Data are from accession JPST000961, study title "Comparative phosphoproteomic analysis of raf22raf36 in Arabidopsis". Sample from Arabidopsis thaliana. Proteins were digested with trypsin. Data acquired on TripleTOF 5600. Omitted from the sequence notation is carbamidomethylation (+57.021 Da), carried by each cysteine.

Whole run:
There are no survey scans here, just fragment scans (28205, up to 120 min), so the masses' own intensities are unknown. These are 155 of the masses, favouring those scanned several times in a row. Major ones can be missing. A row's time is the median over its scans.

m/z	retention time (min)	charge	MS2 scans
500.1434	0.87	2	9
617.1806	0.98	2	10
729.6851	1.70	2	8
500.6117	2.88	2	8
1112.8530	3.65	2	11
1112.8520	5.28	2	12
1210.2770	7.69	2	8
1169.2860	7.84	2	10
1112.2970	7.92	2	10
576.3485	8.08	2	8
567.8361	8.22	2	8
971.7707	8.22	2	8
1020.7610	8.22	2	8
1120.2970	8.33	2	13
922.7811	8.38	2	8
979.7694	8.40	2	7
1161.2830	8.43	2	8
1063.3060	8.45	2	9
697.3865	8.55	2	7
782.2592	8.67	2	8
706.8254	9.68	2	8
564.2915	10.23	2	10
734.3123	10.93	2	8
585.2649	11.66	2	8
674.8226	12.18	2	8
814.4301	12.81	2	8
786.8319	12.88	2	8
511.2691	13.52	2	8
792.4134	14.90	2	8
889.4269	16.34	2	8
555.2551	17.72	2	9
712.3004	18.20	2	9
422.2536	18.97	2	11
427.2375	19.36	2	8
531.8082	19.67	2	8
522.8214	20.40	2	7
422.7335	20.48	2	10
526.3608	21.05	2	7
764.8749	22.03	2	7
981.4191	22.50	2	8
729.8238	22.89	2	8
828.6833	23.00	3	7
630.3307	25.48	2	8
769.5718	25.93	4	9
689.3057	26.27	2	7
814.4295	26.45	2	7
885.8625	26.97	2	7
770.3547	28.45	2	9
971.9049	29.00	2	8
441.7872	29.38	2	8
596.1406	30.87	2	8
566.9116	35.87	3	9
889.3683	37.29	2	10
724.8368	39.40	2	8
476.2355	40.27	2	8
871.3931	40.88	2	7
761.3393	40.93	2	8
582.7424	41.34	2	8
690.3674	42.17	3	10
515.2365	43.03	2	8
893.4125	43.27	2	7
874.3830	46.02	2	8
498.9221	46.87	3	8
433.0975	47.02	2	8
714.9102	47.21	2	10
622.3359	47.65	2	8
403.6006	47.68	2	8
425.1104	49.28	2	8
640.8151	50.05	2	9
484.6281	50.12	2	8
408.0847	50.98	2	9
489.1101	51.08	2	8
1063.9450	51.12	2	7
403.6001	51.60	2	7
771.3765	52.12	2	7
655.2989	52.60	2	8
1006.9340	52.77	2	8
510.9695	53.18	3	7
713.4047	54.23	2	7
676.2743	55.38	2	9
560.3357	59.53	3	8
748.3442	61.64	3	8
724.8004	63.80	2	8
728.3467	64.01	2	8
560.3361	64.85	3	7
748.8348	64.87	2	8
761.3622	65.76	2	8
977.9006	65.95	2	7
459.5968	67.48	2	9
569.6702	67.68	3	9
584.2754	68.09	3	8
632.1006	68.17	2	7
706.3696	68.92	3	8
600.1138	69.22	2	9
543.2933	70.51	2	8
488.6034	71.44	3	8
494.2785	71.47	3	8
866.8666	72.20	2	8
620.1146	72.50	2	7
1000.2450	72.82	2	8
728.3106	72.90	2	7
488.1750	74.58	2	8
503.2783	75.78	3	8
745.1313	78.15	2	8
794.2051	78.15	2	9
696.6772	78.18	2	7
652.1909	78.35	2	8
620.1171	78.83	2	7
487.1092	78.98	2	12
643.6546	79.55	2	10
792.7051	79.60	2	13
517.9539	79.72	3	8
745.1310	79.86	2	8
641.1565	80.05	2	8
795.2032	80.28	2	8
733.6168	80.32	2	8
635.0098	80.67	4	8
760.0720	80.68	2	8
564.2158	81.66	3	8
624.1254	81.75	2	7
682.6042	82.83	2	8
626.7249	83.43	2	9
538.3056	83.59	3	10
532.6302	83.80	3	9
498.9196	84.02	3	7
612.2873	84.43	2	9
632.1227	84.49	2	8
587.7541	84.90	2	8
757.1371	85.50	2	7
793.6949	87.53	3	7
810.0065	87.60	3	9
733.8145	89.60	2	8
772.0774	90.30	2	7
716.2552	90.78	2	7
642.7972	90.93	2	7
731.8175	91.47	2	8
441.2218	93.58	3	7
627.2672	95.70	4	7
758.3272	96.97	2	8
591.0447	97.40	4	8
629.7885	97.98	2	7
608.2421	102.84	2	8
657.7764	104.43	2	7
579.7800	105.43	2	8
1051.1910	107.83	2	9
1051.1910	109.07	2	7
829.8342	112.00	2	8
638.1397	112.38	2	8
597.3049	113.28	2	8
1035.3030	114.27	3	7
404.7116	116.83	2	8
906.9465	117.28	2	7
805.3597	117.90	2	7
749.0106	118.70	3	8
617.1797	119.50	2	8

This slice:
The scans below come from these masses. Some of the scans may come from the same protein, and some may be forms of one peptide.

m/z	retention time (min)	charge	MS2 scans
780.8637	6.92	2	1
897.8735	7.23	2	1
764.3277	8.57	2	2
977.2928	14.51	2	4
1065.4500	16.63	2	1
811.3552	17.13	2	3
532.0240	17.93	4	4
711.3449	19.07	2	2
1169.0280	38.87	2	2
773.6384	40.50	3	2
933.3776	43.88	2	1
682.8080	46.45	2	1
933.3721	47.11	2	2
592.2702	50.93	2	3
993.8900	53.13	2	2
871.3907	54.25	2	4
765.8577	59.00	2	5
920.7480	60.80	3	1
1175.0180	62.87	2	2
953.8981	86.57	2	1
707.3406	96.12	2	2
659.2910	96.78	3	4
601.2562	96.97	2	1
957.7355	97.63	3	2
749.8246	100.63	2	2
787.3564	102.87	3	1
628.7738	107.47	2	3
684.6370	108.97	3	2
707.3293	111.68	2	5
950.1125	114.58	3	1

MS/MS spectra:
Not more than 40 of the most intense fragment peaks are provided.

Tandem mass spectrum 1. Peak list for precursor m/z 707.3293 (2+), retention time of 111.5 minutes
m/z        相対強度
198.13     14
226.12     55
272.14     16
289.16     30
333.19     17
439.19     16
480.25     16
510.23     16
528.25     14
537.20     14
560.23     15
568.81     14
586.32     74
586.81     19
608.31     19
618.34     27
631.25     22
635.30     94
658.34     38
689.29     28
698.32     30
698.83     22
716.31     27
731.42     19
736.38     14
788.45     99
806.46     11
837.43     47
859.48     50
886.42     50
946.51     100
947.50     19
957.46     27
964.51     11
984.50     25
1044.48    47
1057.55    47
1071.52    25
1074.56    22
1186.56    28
Peak assignments:
289.16  y2
716.31  y5
886.42  y7
957.46  y8
1044.48  y9
635.30  y11++
528.25  b6
272.14  y2-NH3
618.34  y5-H3PO4
731.42  y6-H3PO4
788.45  y7-H3PO4
859.48  y8-H3PO4
946.51  y9-H3PO4
1074.56  y10-H3PO4
586.32  y11-H3PO4++
439.19  b5-H2O
510.23  b6-H2O
658.34  precursor-H3PO4++
698.32  precursor-H2O++
226.12  int PQ
Possible peptides:
- GSPQSAGLS[Phospho]FLNR	0.99

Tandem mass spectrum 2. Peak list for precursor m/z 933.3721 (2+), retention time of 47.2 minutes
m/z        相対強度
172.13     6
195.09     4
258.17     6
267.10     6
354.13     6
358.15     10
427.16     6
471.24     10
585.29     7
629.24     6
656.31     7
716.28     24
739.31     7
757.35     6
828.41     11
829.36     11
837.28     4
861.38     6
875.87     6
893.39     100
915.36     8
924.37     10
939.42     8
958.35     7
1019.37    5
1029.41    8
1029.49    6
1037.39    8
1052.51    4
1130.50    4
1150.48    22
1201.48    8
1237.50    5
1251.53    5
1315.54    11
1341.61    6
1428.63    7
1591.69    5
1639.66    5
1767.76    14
Peak assignments:
267.10  y2
354.13  y3
629.24  y6
716.28  y7
829.36  y8
1029.49  y10
1341.61  y13
837.28  b7
1037.39  b9
1150.48  b10
1237.50  b11
427.16  b4-H3PO4
739.31  b7-H3PO4
939.42  b9-H3PO4
1019.37  b9-H2O
1052.51  b10-H3PO4
924.37  precursor-H2O++
Possible peptides:
- DNNT[Phospho]PSQSIISSSTSTM[Oxidation]	0.70
- DNNTPS[Phospho]QSIISSSTSTM[Oxidation]	0.10
The site of the modification is ambiguous.

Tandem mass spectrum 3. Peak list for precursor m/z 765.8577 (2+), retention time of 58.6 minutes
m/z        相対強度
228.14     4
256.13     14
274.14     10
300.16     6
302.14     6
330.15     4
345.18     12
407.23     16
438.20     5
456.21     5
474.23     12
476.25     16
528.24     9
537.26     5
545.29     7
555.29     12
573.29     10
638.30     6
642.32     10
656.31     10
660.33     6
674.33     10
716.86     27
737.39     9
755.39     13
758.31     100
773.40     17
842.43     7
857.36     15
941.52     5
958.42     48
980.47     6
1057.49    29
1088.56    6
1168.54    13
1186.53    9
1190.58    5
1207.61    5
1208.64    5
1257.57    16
Peak assignments:
407.23  y3
758.31  y6
958.42  y8
1057.49  y9
1186.53  y10
1257.57  y11
274.14  b3
345.18  b4
474.23  b5
573.29  b6
674.33  b7
773.40  b8
476.25  y4-H3PO4
660.33  y6-H3PO4
1088.56  y10-H3PO4
1168.54  y10-H2O
256.13  b3-H2O
456.21  b5-H2O
555.29  b6-H2O
656.31  b7-H2O
755.39  b8-H2O
545.29  a6
716.86  precursor-H3PO4++
Possible peptides:
- SSVAEVTVPSS[Phospho]PYK	0.90
- SSVAEVTVPS[Phospho]SPYK	0.10
The site of the modification is ambiguous.

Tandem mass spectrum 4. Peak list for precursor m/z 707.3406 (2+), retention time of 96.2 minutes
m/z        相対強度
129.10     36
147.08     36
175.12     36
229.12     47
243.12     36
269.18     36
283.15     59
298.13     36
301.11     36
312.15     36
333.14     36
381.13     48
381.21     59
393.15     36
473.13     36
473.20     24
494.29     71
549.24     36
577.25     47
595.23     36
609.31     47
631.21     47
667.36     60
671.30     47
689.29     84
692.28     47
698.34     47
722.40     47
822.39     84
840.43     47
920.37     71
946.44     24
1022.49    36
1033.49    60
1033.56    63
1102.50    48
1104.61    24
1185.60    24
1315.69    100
Peak assignments:
381.21  y3
494.29  y4
722.40  y6
1033.56  y9
381.13  b3
577.25  b5
692.28  b6
920.37  b8
1033.49  b9
129.10  y1-H2O
283.15  b3-H3PO4
1102.50  b10-H2O
698.34  precursor-H2O++
Possible peptides:
- GRS[Phospho]PVDLDISFK	0.90

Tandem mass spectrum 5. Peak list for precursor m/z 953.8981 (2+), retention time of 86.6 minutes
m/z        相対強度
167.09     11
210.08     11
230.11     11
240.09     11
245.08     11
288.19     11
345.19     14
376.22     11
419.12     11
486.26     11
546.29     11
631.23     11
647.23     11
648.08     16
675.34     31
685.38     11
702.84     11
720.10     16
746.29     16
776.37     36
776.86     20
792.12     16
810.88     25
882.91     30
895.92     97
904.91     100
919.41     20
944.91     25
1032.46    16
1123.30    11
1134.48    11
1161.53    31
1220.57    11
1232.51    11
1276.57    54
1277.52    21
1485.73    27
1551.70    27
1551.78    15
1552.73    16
Peak assignments:
546.29  y4
675.34  y5
919.41  y7
1161.53  y9
1276.57  y10
702.84  y11++
776.37  y12++
746.29  b6
1232.51  b10
810.88  y13-H3PO4++
1134.48  b10-H3PO4
904.91  precursor-H3PO4++
944.91  precursor-H2O++
486.26  int KDEI
Possible peptides:
- STS[Phospho]FKDEIEDEEELR	0.85
- S[Phospho]TSFKDEIEDEEELR	0.15
The site of the modification is ambiguous.

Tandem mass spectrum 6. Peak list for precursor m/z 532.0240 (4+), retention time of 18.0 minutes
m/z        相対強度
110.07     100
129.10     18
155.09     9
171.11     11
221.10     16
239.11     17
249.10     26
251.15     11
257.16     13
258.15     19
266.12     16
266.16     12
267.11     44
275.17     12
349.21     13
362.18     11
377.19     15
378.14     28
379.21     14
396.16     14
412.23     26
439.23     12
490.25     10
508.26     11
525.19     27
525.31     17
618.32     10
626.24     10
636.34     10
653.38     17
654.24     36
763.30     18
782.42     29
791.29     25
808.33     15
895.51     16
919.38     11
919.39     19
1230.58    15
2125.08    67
Peak assignments:
275.17  y2
412.23  y3
525.31  y4
653.38  y5
782.42  y6
895.51  y7
267.11  b2
396.16  b3
525.19  b4
654.24  b5
791.29  b6
919.39  b7
1230.58  b10
129.10  y1-H2O
257.16  y2-H2O
258.15  y2-NH3
249.10  b2-H2O
378.14  b3-H2O
239.11  a2
626.24  a5
763.30  a6
2125.08  precursor
251.15  int LH
266.12  int HQ
266.16  int HK
379.21  int QLH
110.07  H immonium
Possible peptides:
- HEEEEHKPTLLEQLHQK	0.99

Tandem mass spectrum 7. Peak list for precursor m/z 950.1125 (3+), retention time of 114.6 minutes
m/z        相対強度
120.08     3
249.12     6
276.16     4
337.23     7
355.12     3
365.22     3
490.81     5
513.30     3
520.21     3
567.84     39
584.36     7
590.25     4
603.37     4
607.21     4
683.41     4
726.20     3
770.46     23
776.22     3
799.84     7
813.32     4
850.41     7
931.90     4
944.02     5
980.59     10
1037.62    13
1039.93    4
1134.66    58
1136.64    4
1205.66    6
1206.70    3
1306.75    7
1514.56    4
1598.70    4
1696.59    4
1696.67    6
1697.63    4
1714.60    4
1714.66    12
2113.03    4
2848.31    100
Peak assignments:
584.36  y5
683.41  y6
770.46  y7
980.59  y9
490.81  y9++
1037.62  y10
1134.66  y11
567.84  y11++
1306.75  y13
2113.03  y21
1714.66  b16
1039.93  b20++
813.32  b15-H2O++
1696.67  b16-H2O
1697.63  b16-NH3
2848.31  precursor
365.22  int PGPI
120.08  F immonium
Possible peptides:
- FEDQSETSSS[Phospho]HGGITAPGPISVAQLPR	0.20
- FEDQS[Phospho]ETSSSHGGITAPGPISVAQLPR	0.20
- FEDQSETSS[Phospho]SHGGITAPGPISVAQLPR	0.15
- FEDQSETS[Phospho]SSHGGITAPGPISVAQLPR	0.15
The site of the modification is ambiguous.

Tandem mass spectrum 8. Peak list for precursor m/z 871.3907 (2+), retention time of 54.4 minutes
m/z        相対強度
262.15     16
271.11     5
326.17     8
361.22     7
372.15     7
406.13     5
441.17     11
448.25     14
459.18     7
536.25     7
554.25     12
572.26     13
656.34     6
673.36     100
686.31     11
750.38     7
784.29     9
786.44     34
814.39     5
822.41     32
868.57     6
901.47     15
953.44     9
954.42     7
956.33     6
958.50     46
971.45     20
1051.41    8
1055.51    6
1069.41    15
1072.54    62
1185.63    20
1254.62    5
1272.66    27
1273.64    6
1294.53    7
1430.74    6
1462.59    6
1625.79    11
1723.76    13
Peak assignments:
262.15  y2
361.22  y3
448.25  y4
673.36  y6
786.44  y7
901.47  y8
958.50  y9
1072.54  y10
1185.63  y11
1272.66  y12
1430.74  y14
784.29  b8
956.33  b10
1069.41  b11
1294.53  b13
656.34  y6-NH3
1055.51  y10-NH3
1254.62  y12-H2O
750.38  y15-H3PO4++
271.11  b4-H3PO4
372.15  b5-H3PO4
459.18  b6-H3PO4
572.26  b7-H3PO4
686.31  b8-H3PO4
971.45  b11-H3PO4
1051.41  b11-H2O
1462.59  b15-H2O
822.41  precursor-H3PO4++
Possible peptides:
- SGS[Phospho]GTSLNGDLPQSVSR	0.80
- SGSGT[Phospho]SLNGDLPQSVSR	0.10
- S[Phospho]GSGTSLNGDLPQSVSR	0.10
The site of the modification is ambiguous.

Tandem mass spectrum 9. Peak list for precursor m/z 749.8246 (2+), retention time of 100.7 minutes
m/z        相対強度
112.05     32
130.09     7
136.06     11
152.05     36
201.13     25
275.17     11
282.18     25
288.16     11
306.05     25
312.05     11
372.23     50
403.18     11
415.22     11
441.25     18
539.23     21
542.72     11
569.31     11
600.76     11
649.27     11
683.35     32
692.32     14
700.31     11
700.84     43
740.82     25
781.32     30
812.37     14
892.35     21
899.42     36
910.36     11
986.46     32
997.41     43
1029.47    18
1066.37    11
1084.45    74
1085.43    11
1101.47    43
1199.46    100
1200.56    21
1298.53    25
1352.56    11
Peak assignments:
275.17  y2
372.23  y3
539.23  y4
781.32  y6
910.36  y7
997.41  y8
1084.45  y9
542.72  y9++
1199.46  y10
1298.53  y11
201.13  b2
415.22  b4
1352.56  b12
441.25  y4-H3PO4
569.31  y5-H3PO4
649.27  y5-H2O
683.35  y6-H3PO4
892.35  y7-H2O
899.42  y8-H3PO4
986.46  y9-H3PO4
1101.47  y10-H3PO4
1200.56  y11-H3PO4
282.18  b3-H2O
700.31  b7-H2O
1029.47  b10-H3PO4
700.84  precursor-H3PO4++
740.82  precursor-H2O++
Possible peptides:
- LSVDSSENQS[Phospho]PQK	0.99

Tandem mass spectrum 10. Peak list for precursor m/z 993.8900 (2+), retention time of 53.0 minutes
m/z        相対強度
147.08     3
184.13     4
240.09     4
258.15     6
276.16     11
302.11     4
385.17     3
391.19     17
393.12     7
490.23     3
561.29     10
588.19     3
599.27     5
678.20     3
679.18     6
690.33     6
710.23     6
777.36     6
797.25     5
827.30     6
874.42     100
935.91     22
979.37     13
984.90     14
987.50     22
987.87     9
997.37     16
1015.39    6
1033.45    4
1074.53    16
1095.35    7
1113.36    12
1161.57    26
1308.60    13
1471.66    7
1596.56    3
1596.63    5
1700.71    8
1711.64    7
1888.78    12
Peak assignments:
276.16  y2
391.19  y3
561.29  y5
690.33  y6
777.36  y7
874.42  y8
987.50  y9
1074.53  y10
1161.57  y11
1308.60  y12
1471.66  y13
679.18  b5
1113.36  b9
1711.64  b15
258.15  y2-H2O
1700.71  y15-H3PO4
1015.39  b9-H3PO4
1095.35  b9-H2O
984.90  precursor-H2O++
599.27  int PSEAVD
Possible peptides:
- STS[Phospho]CYM[Oxidation]SSLPSEAVDEK	0.70
- S[Phospho]TSCYM[Oxidation]SSLPSEAVDEK	0.15
- ST[Phospho]SCYM[Oxidation]SSLPSEAVDEK	0.15
The site of the modification is ambiguous.

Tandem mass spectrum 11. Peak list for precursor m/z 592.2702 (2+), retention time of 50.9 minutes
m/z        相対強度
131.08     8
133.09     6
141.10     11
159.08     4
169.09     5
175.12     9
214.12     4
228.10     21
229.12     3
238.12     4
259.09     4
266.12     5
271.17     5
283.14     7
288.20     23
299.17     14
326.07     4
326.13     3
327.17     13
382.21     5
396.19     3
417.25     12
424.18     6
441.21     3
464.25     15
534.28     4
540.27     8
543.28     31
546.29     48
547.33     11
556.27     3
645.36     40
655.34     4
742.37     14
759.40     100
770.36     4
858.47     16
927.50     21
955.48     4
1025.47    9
Peak assignments:
175.12  y1
288.20  y2
417.25  y3
546.29  y4
645.36  y5
759.40  y6
858.47  y7
1025.47  y8
159.08  b2
326.07  b3
271.17  y2-NH3
742.37  y6-NH3
927.50  y8-H3PO4
464.25  y8-H3PO4++
228.10  b3-H3PO4
327.17  b4-H3PO4
441.21  b5-H3PO4
540.27  b6-H3PO4
131.08  a2
543.28  precursor-H3PO4++
214.12  int VN
229.12  int VE
Possible peptides:
- SAS[Phospho]VNVEELR	0.99

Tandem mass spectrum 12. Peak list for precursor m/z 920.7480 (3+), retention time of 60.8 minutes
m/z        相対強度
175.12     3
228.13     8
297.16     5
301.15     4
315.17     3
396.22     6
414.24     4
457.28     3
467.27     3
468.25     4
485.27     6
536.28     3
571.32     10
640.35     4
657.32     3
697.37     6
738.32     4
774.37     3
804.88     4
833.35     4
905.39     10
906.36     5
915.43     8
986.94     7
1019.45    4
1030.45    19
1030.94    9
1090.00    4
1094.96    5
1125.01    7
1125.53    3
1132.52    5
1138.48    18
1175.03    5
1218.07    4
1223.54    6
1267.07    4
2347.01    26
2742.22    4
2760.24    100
Peak assignments:
571.32  y5
738.32  y6
1019.45  y9
1132.52  y10
804.88  y15++
905.39  y18++
986.94  y19++
1030.45  y20++
1094.96  y21++
1138.48  y22++
2347.01  y23
1223.54  y24++
1267.07  y25++
228.13  b2
315.17  b3
414.24  b4
485.27  b5
640.35  y6-H3PO4
697.37  y7-H3PO4
1125.01  y23-H3PO4++
1218.07  y25-H3PO4++
297.16  b3-H2O
396.22  b4-H2O
468.25  b5-NH3
457.28  a5
2760.24  precursor
Possible peptides:
- LNSVASESYGSGGAGYQLSHGS[Phospho]PEAVR	0.99

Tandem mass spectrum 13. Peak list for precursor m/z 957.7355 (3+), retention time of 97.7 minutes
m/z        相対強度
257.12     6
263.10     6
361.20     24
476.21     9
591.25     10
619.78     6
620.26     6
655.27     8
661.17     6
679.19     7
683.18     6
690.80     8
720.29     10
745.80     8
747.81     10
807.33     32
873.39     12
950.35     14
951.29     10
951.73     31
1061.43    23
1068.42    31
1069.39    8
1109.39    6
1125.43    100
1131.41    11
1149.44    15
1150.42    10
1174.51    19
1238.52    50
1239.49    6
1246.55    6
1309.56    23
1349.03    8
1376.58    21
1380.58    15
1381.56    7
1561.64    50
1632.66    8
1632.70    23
Peak assignments: nothing assigned
Possible peptides: unknown

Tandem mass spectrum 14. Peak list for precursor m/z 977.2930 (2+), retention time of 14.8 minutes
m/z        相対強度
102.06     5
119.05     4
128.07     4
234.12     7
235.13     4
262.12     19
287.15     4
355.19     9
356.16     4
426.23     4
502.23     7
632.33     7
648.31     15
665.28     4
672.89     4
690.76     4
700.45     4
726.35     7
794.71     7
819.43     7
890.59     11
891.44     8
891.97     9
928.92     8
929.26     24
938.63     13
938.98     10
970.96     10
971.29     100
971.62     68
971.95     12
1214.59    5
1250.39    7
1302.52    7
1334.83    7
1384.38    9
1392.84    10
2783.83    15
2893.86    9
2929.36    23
Peak assignments: nothing assigned
Possible peptides: not identified

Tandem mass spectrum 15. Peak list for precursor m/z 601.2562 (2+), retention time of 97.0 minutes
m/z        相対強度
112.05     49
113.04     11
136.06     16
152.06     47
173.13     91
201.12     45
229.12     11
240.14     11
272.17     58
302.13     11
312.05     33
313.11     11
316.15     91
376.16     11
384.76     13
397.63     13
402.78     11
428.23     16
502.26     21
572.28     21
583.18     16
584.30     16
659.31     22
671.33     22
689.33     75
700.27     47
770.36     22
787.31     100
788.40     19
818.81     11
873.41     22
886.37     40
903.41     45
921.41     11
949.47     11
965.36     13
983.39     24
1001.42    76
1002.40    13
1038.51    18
Peak assignments:
272.17  y2
700.27  y6
787.31  y7
886.37  y8
201.12  b2
316.15  b3
502.26  b5
428.23  y4-H3PO4
689.33  y7-H3PO4
788.40  y8-H3PO4
903.41  y9-H3PO4
983.39  y9-H2O
173.13  a2
229.12  int ID
302.13  int DVS
Possible peptides:
- SIDVSSSSS[Phospho]PR	0.85
- SIDVSSSS[Phospho]SPR	0.10
The site of the modification is ambiguous.

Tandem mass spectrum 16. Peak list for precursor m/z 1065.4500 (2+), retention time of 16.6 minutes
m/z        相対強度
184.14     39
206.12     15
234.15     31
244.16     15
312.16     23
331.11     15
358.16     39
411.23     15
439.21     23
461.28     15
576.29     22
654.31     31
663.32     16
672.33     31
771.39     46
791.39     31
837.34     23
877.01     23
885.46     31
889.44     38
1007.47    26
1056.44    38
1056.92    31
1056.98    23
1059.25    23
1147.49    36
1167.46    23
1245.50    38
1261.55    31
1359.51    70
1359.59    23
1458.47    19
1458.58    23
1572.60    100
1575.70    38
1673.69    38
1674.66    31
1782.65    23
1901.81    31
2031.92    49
Peak assignments:
234.15  y2
576.29  y5
791.39  y7
1359.51  y12
1458.58  y13
1572.60  y14
1673.69  y15
837.34  y15++
358.16  b3
672.33  b6
771.39  b7
1167.46  b10
1147.49  y11-H3PO4
1261.55  y12-H3PO4
1575.70  y15-H3PO4
654.31  b6-H2O
1056.44  precursor-H2O++
1056.92  precursor-NH3++
Possible peptides:
- EVEVTNVNS[Phospho]DGDQSDINSK	0.90
- EVEVTNVNSDGDQS[Phospho]DINSK	0.10
The site of the modification is ambiguous.

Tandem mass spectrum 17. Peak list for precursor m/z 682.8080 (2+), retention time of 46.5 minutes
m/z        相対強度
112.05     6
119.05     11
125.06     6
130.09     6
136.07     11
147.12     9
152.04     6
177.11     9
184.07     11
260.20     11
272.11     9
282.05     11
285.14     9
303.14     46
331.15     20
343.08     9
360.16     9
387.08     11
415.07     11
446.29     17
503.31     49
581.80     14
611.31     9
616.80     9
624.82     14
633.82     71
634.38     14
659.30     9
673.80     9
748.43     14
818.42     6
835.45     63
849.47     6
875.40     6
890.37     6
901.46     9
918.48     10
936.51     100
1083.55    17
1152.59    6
Peak assignments:
260.20  y2
634.38  y6
748.43  y7
835.45  y8
936.51  y9
1083.55  y10
282.05  b2
818.42  y8-NH3
918.48  y9-H2O
1152.59  y11-H3PO4
616.80  y11-H2O++
331.15  b3-H3PO4
633.82  precursor-H3PO4++
673.80  precursor-H2O++
Possible peptides:
- NS[Phospho]FTSNSTSVLK	0.99

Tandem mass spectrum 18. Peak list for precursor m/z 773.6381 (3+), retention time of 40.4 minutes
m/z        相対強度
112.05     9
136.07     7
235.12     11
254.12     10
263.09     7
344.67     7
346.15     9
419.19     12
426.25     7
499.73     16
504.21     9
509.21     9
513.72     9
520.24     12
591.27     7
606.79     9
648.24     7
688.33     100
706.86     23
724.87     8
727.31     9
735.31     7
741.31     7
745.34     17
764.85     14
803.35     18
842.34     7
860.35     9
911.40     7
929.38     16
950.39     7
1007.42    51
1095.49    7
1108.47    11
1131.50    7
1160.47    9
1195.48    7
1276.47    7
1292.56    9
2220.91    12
Peak assignments:
263.09  y2
419.19  y3
520.24  y4
591.27  y5
688.33  y6
344.67  y6++
803.35  y7
950.39  y8
1007.42  y9
504.21  y9++
1108.47  y10
1195.48  y11
1292.56  y12
235.12  b2
745.34  b6
860.35  b7
1131.50  y11-CH4SO
346.15  b3-H2O
509.21  b4-H2O
727.31  b6-H2O
842.34  b7-H2O
929.38  b8-H3PO4
513.72  b9-H3PO4++
426.25  int PATR
Possible peptides:
- HPEYFADS[Phospho]PSTGM[Oxidation]DPATRDE	0.99

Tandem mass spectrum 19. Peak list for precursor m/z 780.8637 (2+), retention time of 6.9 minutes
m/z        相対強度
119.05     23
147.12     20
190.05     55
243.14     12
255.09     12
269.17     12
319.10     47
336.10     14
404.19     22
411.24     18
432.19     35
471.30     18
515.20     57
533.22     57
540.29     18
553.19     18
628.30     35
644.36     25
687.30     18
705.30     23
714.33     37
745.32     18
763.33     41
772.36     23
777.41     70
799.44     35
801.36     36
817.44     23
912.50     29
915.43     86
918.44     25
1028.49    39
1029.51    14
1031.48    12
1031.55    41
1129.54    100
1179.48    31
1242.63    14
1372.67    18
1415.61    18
Peak assignments:
540.29  y4
714.33  y6
801.36  y7
915.43  y8
1028.49  y9
1129.54  y10
1242.63  y11
190.05  b1
319.10  b2
432.19  b3
533.22  b4
817.44  y8-H3PO4
1031.55  y10-H3PO4
628.30  b5-H2O
404.19  a3
772.36  precursor-NH3++
Possible peptides:
- [Acetyl]-M[Oxidation]ELTLNSSSS[Phospho]LIK	0.50
- [Acetyl]-M[Oxidation]ELTLNSSS[Phospho]SLIK	0.25
- [Acetyl]-M[Oxidation]ELTLNSS[Phospho]SSLIK	0.15
- [Acetyl]-M[Oxidation]ELTLNS[Phospho]SSSLIK	0.05
The site of the modification is ambiguous.

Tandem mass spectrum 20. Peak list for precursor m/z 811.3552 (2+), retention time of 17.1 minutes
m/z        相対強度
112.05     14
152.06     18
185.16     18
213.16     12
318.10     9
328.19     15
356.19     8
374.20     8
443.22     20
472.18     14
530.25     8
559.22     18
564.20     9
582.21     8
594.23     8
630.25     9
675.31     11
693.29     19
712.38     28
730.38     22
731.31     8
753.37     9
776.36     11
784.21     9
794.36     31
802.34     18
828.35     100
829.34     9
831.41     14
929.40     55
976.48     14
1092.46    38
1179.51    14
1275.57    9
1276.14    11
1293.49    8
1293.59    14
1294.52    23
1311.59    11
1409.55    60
Peak assignments:
472.18  y4
559.22  y5
630.25  y6
731.31  y7
828.35  y8
929.40  y9
1092.46  y10
1179.51  y11
1294.52  y12
1409.55  y13
213.16  b2
328.19  b3
443.22  b4
530.25  b5
794.36  b7
374.20  y4-H3PO4
730.38  y8-H3PO4
831.41  y9-H3PO4
1311.59  y13-H3PO4
675.31  b6-H2O
776.36  b7-H2O
185.16  a2
802.34  precursor-H2O++
318.10  int DDS
Possible peptides:
- LVDDSYTPTASSS[Phospho]AK	0.65
- LVDDSYTPTASS[Phospho]SAK	0.30
The site of the modification is ambiguous.

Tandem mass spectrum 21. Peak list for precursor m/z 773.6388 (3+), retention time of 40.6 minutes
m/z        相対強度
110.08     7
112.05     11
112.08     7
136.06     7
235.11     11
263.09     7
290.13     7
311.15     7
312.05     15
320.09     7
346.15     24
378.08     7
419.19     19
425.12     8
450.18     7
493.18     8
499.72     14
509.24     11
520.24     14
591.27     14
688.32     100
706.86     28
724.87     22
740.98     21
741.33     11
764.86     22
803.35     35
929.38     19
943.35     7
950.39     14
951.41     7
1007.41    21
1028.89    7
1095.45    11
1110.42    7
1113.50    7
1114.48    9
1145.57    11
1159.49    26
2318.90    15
Same precursor as scan 18 and at about the same time. Shared peaks include scan 18's y3, y4, y5, y6, y7, y8 and y9.
Peak assignments:
419.19  y3
520.24  y4
591.27  y5
688.32  y6
803.35  y7
950.39  y8
1007.41  y9
1028.89  b18++
346.15  b3-H2O
929.38  b8-H3PO4
740.98  precursor-H3PO4+++
2318.90  precursor
Possible peptides:
- HPEYFADS[Phospho]PSTGM[Oxidation]DPATRDE	0.90

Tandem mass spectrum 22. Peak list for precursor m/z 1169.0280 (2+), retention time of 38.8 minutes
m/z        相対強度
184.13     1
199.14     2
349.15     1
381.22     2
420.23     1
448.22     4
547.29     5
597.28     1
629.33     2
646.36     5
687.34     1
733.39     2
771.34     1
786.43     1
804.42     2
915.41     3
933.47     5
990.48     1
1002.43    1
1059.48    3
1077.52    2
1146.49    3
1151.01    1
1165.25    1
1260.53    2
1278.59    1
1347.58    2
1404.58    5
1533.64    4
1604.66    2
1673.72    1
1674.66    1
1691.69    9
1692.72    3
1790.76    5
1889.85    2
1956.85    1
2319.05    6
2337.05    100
Peak assignments:
597.28  y5
771.34  y7
915.41  y9
1002.43  y10
1059.48  y11
1146.49  y12
1260.53  y13
1347.58  y14
1404.58  y15
1533.64  y16
1604.66  y17
1691.69  y18
1790.76  y19
1889.85  y20
349.15  b3
448.22  b4
547.29  b5
646.36  b6
733.39  b7
804.42  b8
933.47  b9
990.48  b10
1077.52  b11
1278.59  b13
1956.85  b21
1673.72  y18-H2O
1674.66  y18-NH3
629.33  b6-NH3
786.43  b8-H2O
2337.05  precursor
Possible peptides:
- AYNVVVSAEGSNSGSGSSSSEAYK	0.99

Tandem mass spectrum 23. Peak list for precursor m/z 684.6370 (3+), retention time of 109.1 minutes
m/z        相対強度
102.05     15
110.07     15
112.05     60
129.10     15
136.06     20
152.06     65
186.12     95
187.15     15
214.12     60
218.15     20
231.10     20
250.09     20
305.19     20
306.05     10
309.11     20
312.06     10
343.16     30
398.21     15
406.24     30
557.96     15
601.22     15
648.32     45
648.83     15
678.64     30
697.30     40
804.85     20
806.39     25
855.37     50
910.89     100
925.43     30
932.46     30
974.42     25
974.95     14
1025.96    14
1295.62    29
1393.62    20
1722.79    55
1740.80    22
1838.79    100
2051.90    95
Peak assignments:
218.15  y2
305.19  y3
406.24  y4
1393.62  y12
697.30  y12++
804.85  y14++
855.37  y15++
1838.79  y16
214.12  b2
343.16  b3
932.46  y9-H3PO4
1295.62  y12-H3PO4
648.32  y12-H3PO4++
806.39  y15-H3PO4++
1740.80  y16-H3PO4
910.89  y16-H2O++
186.12  a2
678.64  precursor-H2O+++
2051.90  precursor
110.07  H immonium
Possible peptides:
- NVETNTPEHVS[Phospho]QTETSAK	0.55
- NVETNTPEHVSQT[Phospho]ETSAK	0.35
The site of the modification is ambiguous.

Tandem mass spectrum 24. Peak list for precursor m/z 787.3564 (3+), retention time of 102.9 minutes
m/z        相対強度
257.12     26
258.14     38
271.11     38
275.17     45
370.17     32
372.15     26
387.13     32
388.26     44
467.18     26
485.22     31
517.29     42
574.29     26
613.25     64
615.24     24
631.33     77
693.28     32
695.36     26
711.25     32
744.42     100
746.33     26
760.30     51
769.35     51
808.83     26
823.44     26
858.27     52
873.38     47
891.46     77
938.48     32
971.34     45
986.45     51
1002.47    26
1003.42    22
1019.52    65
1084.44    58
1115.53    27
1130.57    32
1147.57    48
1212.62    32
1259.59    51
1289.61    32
Peak assignments:
275.17  y2
388.26  y3
631.33  y5
744.42  y6
891.46  y7
1019.52  y8
1147.57  y9
574.29  y9++
695.36  y11++
858.27  b7
971.34  b8
1084.44  b9
258.14  y2-NH3
1212.62  y10-CH4SO
1259.59  y10-NH3
370.17  b4-H3PO4
613.25  b6-H3PO4
760.30  b7-H3PO4
873.38  b8-H3PO4
986.45  b9-H3PO4
257.12  int QQ
Possible peptides:
- S[Phospho]NSVDQM[Oxidation]LLEQQM[Oxidation]LNELQK	0.80
- SNS[Phospho]VDQM[Oxidation]LLEQQM[Oxidation]LNELQK	0.20
The site of the modification is ambiguous.

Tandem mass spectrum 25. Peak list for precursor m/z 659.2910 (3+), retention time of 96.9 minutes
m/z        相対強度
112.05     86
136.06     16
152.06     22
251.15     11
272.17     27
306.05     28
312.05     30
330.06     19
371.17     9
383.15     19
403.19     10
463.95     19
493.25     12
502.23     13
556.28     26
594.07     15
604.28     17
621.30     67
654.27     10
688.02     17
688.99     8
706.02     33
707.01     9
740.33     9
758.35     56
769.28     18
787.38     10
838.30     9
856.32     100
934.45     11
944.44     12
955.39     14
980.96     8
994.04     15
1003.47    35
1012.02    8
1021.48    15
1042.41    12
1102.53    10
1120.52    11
Peak assignments:
272.17  y2
654.27  y5
769.28  y6
856.32  y7
955.39  y8
1042.41  y9
251.15  b2
493.25  b4
621.30  b5
403.19  b7++
934.45  b8
1021.48  b9
1120.52  b10
604.28  b11++
556.28  y5-H3PO4
758.35  y7-H3PO4
838.30  y7-H2O
944.44  y9-H3PO4
787.38  b7-H2O
1003.47  b9-H2O
502.23  b9-H2O++
1102.53  b10-H2O
371.17  int NQQ
Possible peptides:
- HLNQQPSESVSDSQS[Phospho]PR	0.90
- HLNQQPSESVSDS[Phospho]QSPR	0.10
The site of the modification is ambiguous.

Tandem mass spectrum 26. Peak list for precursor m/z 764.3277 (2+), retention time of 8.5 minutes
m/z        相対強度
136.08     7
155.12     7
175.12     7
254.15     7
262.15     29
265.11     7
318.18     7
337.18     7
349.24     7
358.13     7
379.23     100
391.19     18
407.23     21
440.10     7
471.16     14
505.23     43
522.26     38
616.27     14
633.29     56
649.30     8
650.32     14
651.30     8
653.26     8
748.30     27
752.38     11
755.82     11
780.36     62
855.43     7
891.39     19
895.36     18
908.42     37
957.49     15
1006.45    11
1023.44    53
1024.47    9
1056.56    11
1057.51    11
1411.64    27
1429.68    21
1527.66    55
Peak assignments:
175.12  y1
262.15  y2
391.19  y3
505.23  y4
633.29  y5
780.36  y6
908.42  y7
748.30  b6
895.36  b7
1023.44  b8
616.27  y5-NH3
891.39  y7-NH3
407.23  b4-H3PO4
522.26  b5-H3PO4
650.32  b6-H3PO4
755.82  precursor-NH3++
1527.66  precursor
Possible peptides:
- [Gln->pyro-Glu]-QLS[Phospho]LDQFQNESR	0.99

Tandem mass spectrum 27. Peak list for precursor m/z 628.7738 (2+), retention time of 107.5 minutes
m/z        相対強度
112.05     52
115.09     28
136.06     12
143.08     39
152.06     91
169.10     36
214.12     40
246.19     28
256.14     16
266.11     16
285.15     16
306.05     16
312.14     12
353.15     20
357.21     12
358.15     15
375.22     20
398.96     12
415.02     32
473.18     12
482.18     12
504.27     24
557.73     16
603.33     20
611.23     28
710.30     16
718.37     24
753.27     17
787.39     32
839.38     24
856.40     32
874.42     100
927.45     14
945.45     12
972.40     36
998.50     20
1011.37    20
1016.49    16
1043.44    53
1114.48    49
Peak assignments:
246.19  y2
375.22  y3
504.27  y4
603.33  y5
718.37  y6
972.40  y8
1043.44  y9
1114.48  y10
143.08  b2
214.12  b3
285.15  b4
753.27  b8
1011.37  b10
357.21  y3-H2O
787.39  y7-H3PO4
874.42  y8-H3PO4
945.45  y9-H3PO4
1016.49  y10-H3PO4
115.09  a2
Possible peptides:
- AAAASS[Phospho]DVEEVK	0.95

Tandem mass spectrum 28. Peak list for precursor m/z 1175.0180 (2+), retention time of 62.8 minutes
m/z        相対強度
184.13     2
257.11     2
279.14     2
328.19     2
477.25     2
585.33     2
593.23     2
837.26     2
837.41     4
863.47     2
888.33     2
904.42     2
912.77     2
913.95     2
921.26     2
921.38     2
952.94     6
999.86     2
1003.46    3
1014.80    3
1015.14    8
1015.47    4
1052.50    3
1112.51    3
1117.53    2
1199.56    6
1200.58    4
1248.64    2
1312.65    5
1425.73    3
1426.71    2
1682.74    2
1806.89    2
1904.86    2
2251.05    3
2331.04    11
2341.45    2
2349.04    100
Peak assignments:
837.41  y7
1112.51  y10
1199.56  y11
1312.65  y12
1425.73  y13
904.42  y16++
1904.86  y17
952.94  y17++
1003.46  y18++
1248.64  y12-CH4SO
1806.89  y17-H3PO4
1052.50  b10-H3PO4
2349.04  precursor
Possible peptides:
- DNNTPS[Phospho]QSIISSSTSTM[Oxidation]QNLK	0.50
- DNNTPSQS[Phospho]IISSSTSTM[Oxidation]QNLK	0.40
The site of the modification is ambiguous.

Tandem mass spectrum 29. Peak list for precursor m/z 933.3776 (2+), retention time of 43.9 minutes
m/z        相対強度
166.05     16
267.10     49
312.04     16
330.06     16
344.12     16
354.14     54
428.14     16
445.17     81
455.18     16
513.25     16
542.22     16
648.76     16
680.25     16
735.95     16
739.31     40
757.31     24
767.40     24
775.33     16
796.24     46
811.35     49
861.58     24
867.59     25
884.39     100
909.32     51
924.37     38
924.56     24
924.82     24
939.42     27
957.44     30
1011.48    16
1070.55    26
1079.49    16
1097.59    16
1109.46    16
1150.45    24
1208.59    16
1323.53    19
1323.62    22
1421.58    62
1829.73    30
Peak assignments:
166.05  y1
267.10  y2
354.14  y3
455.18  y4
796.24  y7
909.32  y8
1109.46  y10
1421.58  y13
344.12  b3
445.17  b4
542.22  b5
757.31  b7
957.44  b9
811.35  y8-H3PO4
1011.48  y10-H3PO4
1323.62  y13-H3PO4
428.14  b4-NH3
739.31  b7-H2O
939.42  b9-H2O
884.39  precursor-H3PO4++
924.37  precursor-H2O++
Possible peptides:
- DNNTPSQSIISS[Phospho]STSTM[Oxidation]	0.35
- DNNTPSQSIISSS[Phospho]TSTM[Oxidation]	0.35
- DNNTPSQSIIS[Phospho]SSTSTM[Oxidation]	0.25
The site of the modification is ambiguous.

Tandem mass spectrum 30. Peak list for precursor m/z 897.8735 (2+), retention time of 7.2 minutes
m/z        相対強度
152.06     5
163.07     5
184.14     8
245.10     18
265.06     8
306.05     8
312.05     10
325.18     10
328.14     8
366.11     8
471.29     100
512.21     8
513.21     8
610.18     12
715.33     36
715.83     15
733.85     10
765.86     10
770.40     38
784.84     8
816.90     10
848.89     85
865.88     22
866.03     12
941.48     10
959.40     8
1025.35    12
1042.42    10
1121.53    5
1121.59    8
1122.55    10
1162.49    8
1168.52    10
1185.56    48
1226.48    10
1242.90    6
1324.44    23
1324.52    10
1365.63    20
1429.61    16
Peak assignments:
471.29  y4
770.40  y7
941.48  y9
1185.56  y11
715.33  y13++
765.86  y14++
265.06  b2
366.11  b3
1025.35  b9
1324.44  b12
1168.52  y11-NH3
512.21  b5-H3PO4
1226.48  b12-H3PO4
848.89  precursor-H3PO4++
865.88  precursor-CH4SO++
245.10  int PM[Oxidation]
513.21  int PM[Oxidation]GNP
Possible peptides:
- S[Phospho]PTPM[Oxidation]PM[Oxidation]GNPSDPNLK	0.90

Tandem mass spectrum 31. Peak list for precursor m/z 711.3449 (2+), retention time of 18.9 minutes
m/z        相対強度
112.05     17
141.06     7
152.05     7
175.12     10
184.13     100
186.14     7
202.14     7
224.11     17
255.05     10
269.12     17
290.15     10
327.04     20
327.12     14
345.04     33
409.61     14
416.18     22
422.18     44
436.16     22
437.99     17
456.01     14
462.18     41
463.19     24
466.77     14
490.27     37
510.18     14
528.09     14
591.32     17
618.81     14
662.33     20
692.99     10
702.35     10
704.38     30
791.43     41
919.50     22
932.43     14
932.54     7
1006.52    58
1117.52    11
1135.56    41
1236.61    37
Peak assignments:
290.15  y2
490.27  y4
591.32  y5
704.38  y6
791.43  y7
919.50  y8
1006.52  y9
1135.56  y10
1236.61  y11
618.81  y11++
416.18  b4
932.43  b9
702.35  precursor-H2O++
Possible peptides:
- NATESQSLTSIDR	0.99

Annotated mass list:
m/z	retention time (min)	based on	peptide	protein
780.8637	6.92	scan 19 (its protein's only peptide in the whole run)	[Acetyl]-M[Oxidation]ELTLNSSSS[Phospho]LIK (site uncertain)	BAM3 (rests on one peptide)
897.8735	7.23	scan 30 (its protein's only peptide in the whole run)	S[Phospho]PTPM[Oxidation]PM[Oxidation]GNPSDPNLK	GYF domain-containing protein (F4I983) (rests on one peptide)
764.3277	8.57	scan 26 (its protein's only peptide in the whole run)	[Gln->pyro-Glu]-QLS[Phospho]LDQFQNESR	BSL1 (rests on one peptide)
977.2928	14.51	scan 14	unknown	-
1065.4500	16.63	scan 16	EVEVTNVNS[Phospho]DGDQSDINSK (site uncertain)	CRWN1
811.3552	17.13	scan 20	LVDDSYTPTASSS[Phospho]AK (site uncertain)	MAG5
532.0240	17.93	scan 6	HEEEEHKPTLLEQLHQK	ERD10
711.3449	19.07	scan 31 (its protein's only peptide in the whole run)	NATESQSLTSIDR	APM1 (rests on one peptide)
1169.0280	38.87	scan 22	AYNVVVSAEGSNSGSGSSSSEAYK	PTAC16
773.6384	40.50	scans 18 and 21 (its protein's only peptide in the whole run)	HPEYFADS[Phospho]PSTGM[Oxidation]DPATRDE	TAF10 (rests on one peptide)
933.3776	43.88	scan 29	DNNTPSQSIISS[Phospho]STSTM[Oxidation] (site uncertain)	RPN3A
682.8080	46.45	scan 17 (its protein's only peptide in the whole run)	NS[Phospho]FTSNSTSVLK	MAP70.1 (rests on one peptide)
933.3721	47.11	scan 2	DNNT[Phospho]PSQSIISSSTSTM[Oxidation] (uncertain)	RPN3A, if the peptide is right
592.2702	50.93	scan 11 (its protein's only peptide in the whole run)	SAS[Phospho]VNVEELR	PIP5K7 (rests on one peptide)
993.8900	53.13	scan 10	STS[Phospho]CYM[Oxidation]SSLPSEAVDEK (site uncertain)	SHM1
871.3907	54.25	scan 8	SGS[Phospho]GTSLNGDLPQSVSR (site uncertain)	MAG5
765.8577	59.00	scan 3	SSVAEVTVPSS[Phospho]PYK (site uncertain)	BIG5
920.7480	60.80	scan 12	LNSVASESYGSGGAGYQLSHGS[Phospho]PEAVR	GYF domain-containing protein (F4HSW8)
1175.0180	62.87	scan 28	DNNTPS[Phospho]QSIISSSTSTM[Oxidation]QNLK (site uncertain)	RPN3A
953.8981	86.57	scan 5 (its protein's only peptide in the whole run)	STS[Phospho]FKDEIEDEEELR (site uncertain)	ABCG32 (rests on one peptide)
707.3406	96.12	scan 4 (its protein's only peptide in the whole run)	GRS[Phospho]PVDLDISFK	At1g21580 (rests on one peptide)
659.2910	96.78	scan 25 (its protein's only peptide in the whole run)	HLNQQPSESVSDSQS[Phospho]PR (site uncertain)	BSD domain-containing protein (A0A5S9YII7) (rests on one peptide)
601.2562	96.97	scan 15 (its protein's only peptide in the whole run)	SIDVSSSSS[Phospho]PR (site uncertain)	SIS8 (rests on one peptide)
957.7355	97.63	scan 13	unknown	-
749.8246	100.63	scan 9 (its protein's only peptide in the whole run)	LSVDSSENQS[Phospho]PQK	TAF6 (rests on one peptide)
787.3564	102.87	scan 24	S[Phospho]NSVDQM[Oxidation]LLEQQM[Oxidation]LNELQK (site uncertain)	GYF domain-containing protein (F4HSW8)
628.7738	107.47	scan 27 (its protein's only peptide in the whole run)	AAAASS[Phospho]DVEEVK	FLN2 (rests on one peptide)
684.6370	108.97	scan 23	NVETNTPEHVS[Phospho]QTETSAK (site uncertain)	RAF24
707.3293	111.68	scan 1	GSPQSAGLS[Phospho]FLNR	XI-K
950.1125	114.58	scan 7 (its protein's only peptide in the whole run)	FEDQSETSSS[Phospho]HGGITAPGPISVAQLPR (only a guess)	AGO4, if the peptide is right (rests on one peptide)

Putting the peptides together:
- Scans 8 and 20: 2 peptides of Protein transport protein SEC16A homolog (MAG5, Q9FGK9). These scans cover residues 21-35 and 1290-1306 of its 1350 residues.
- Scans 12 and 24: 2 peptides of GYF domain-containing protein (At1g27430, F4HSW8). These scans cover residues 405-431 and 863-881 of its 1492 residues.
- Scans 28 and 29: 2 peptides of 26S proteasome non-ATPase regulatory subunit 3 homolog A (RPN3A, Q9LNU4). These scans cover residues 9-29 of its 488 residues. Scan 2 may belong here too.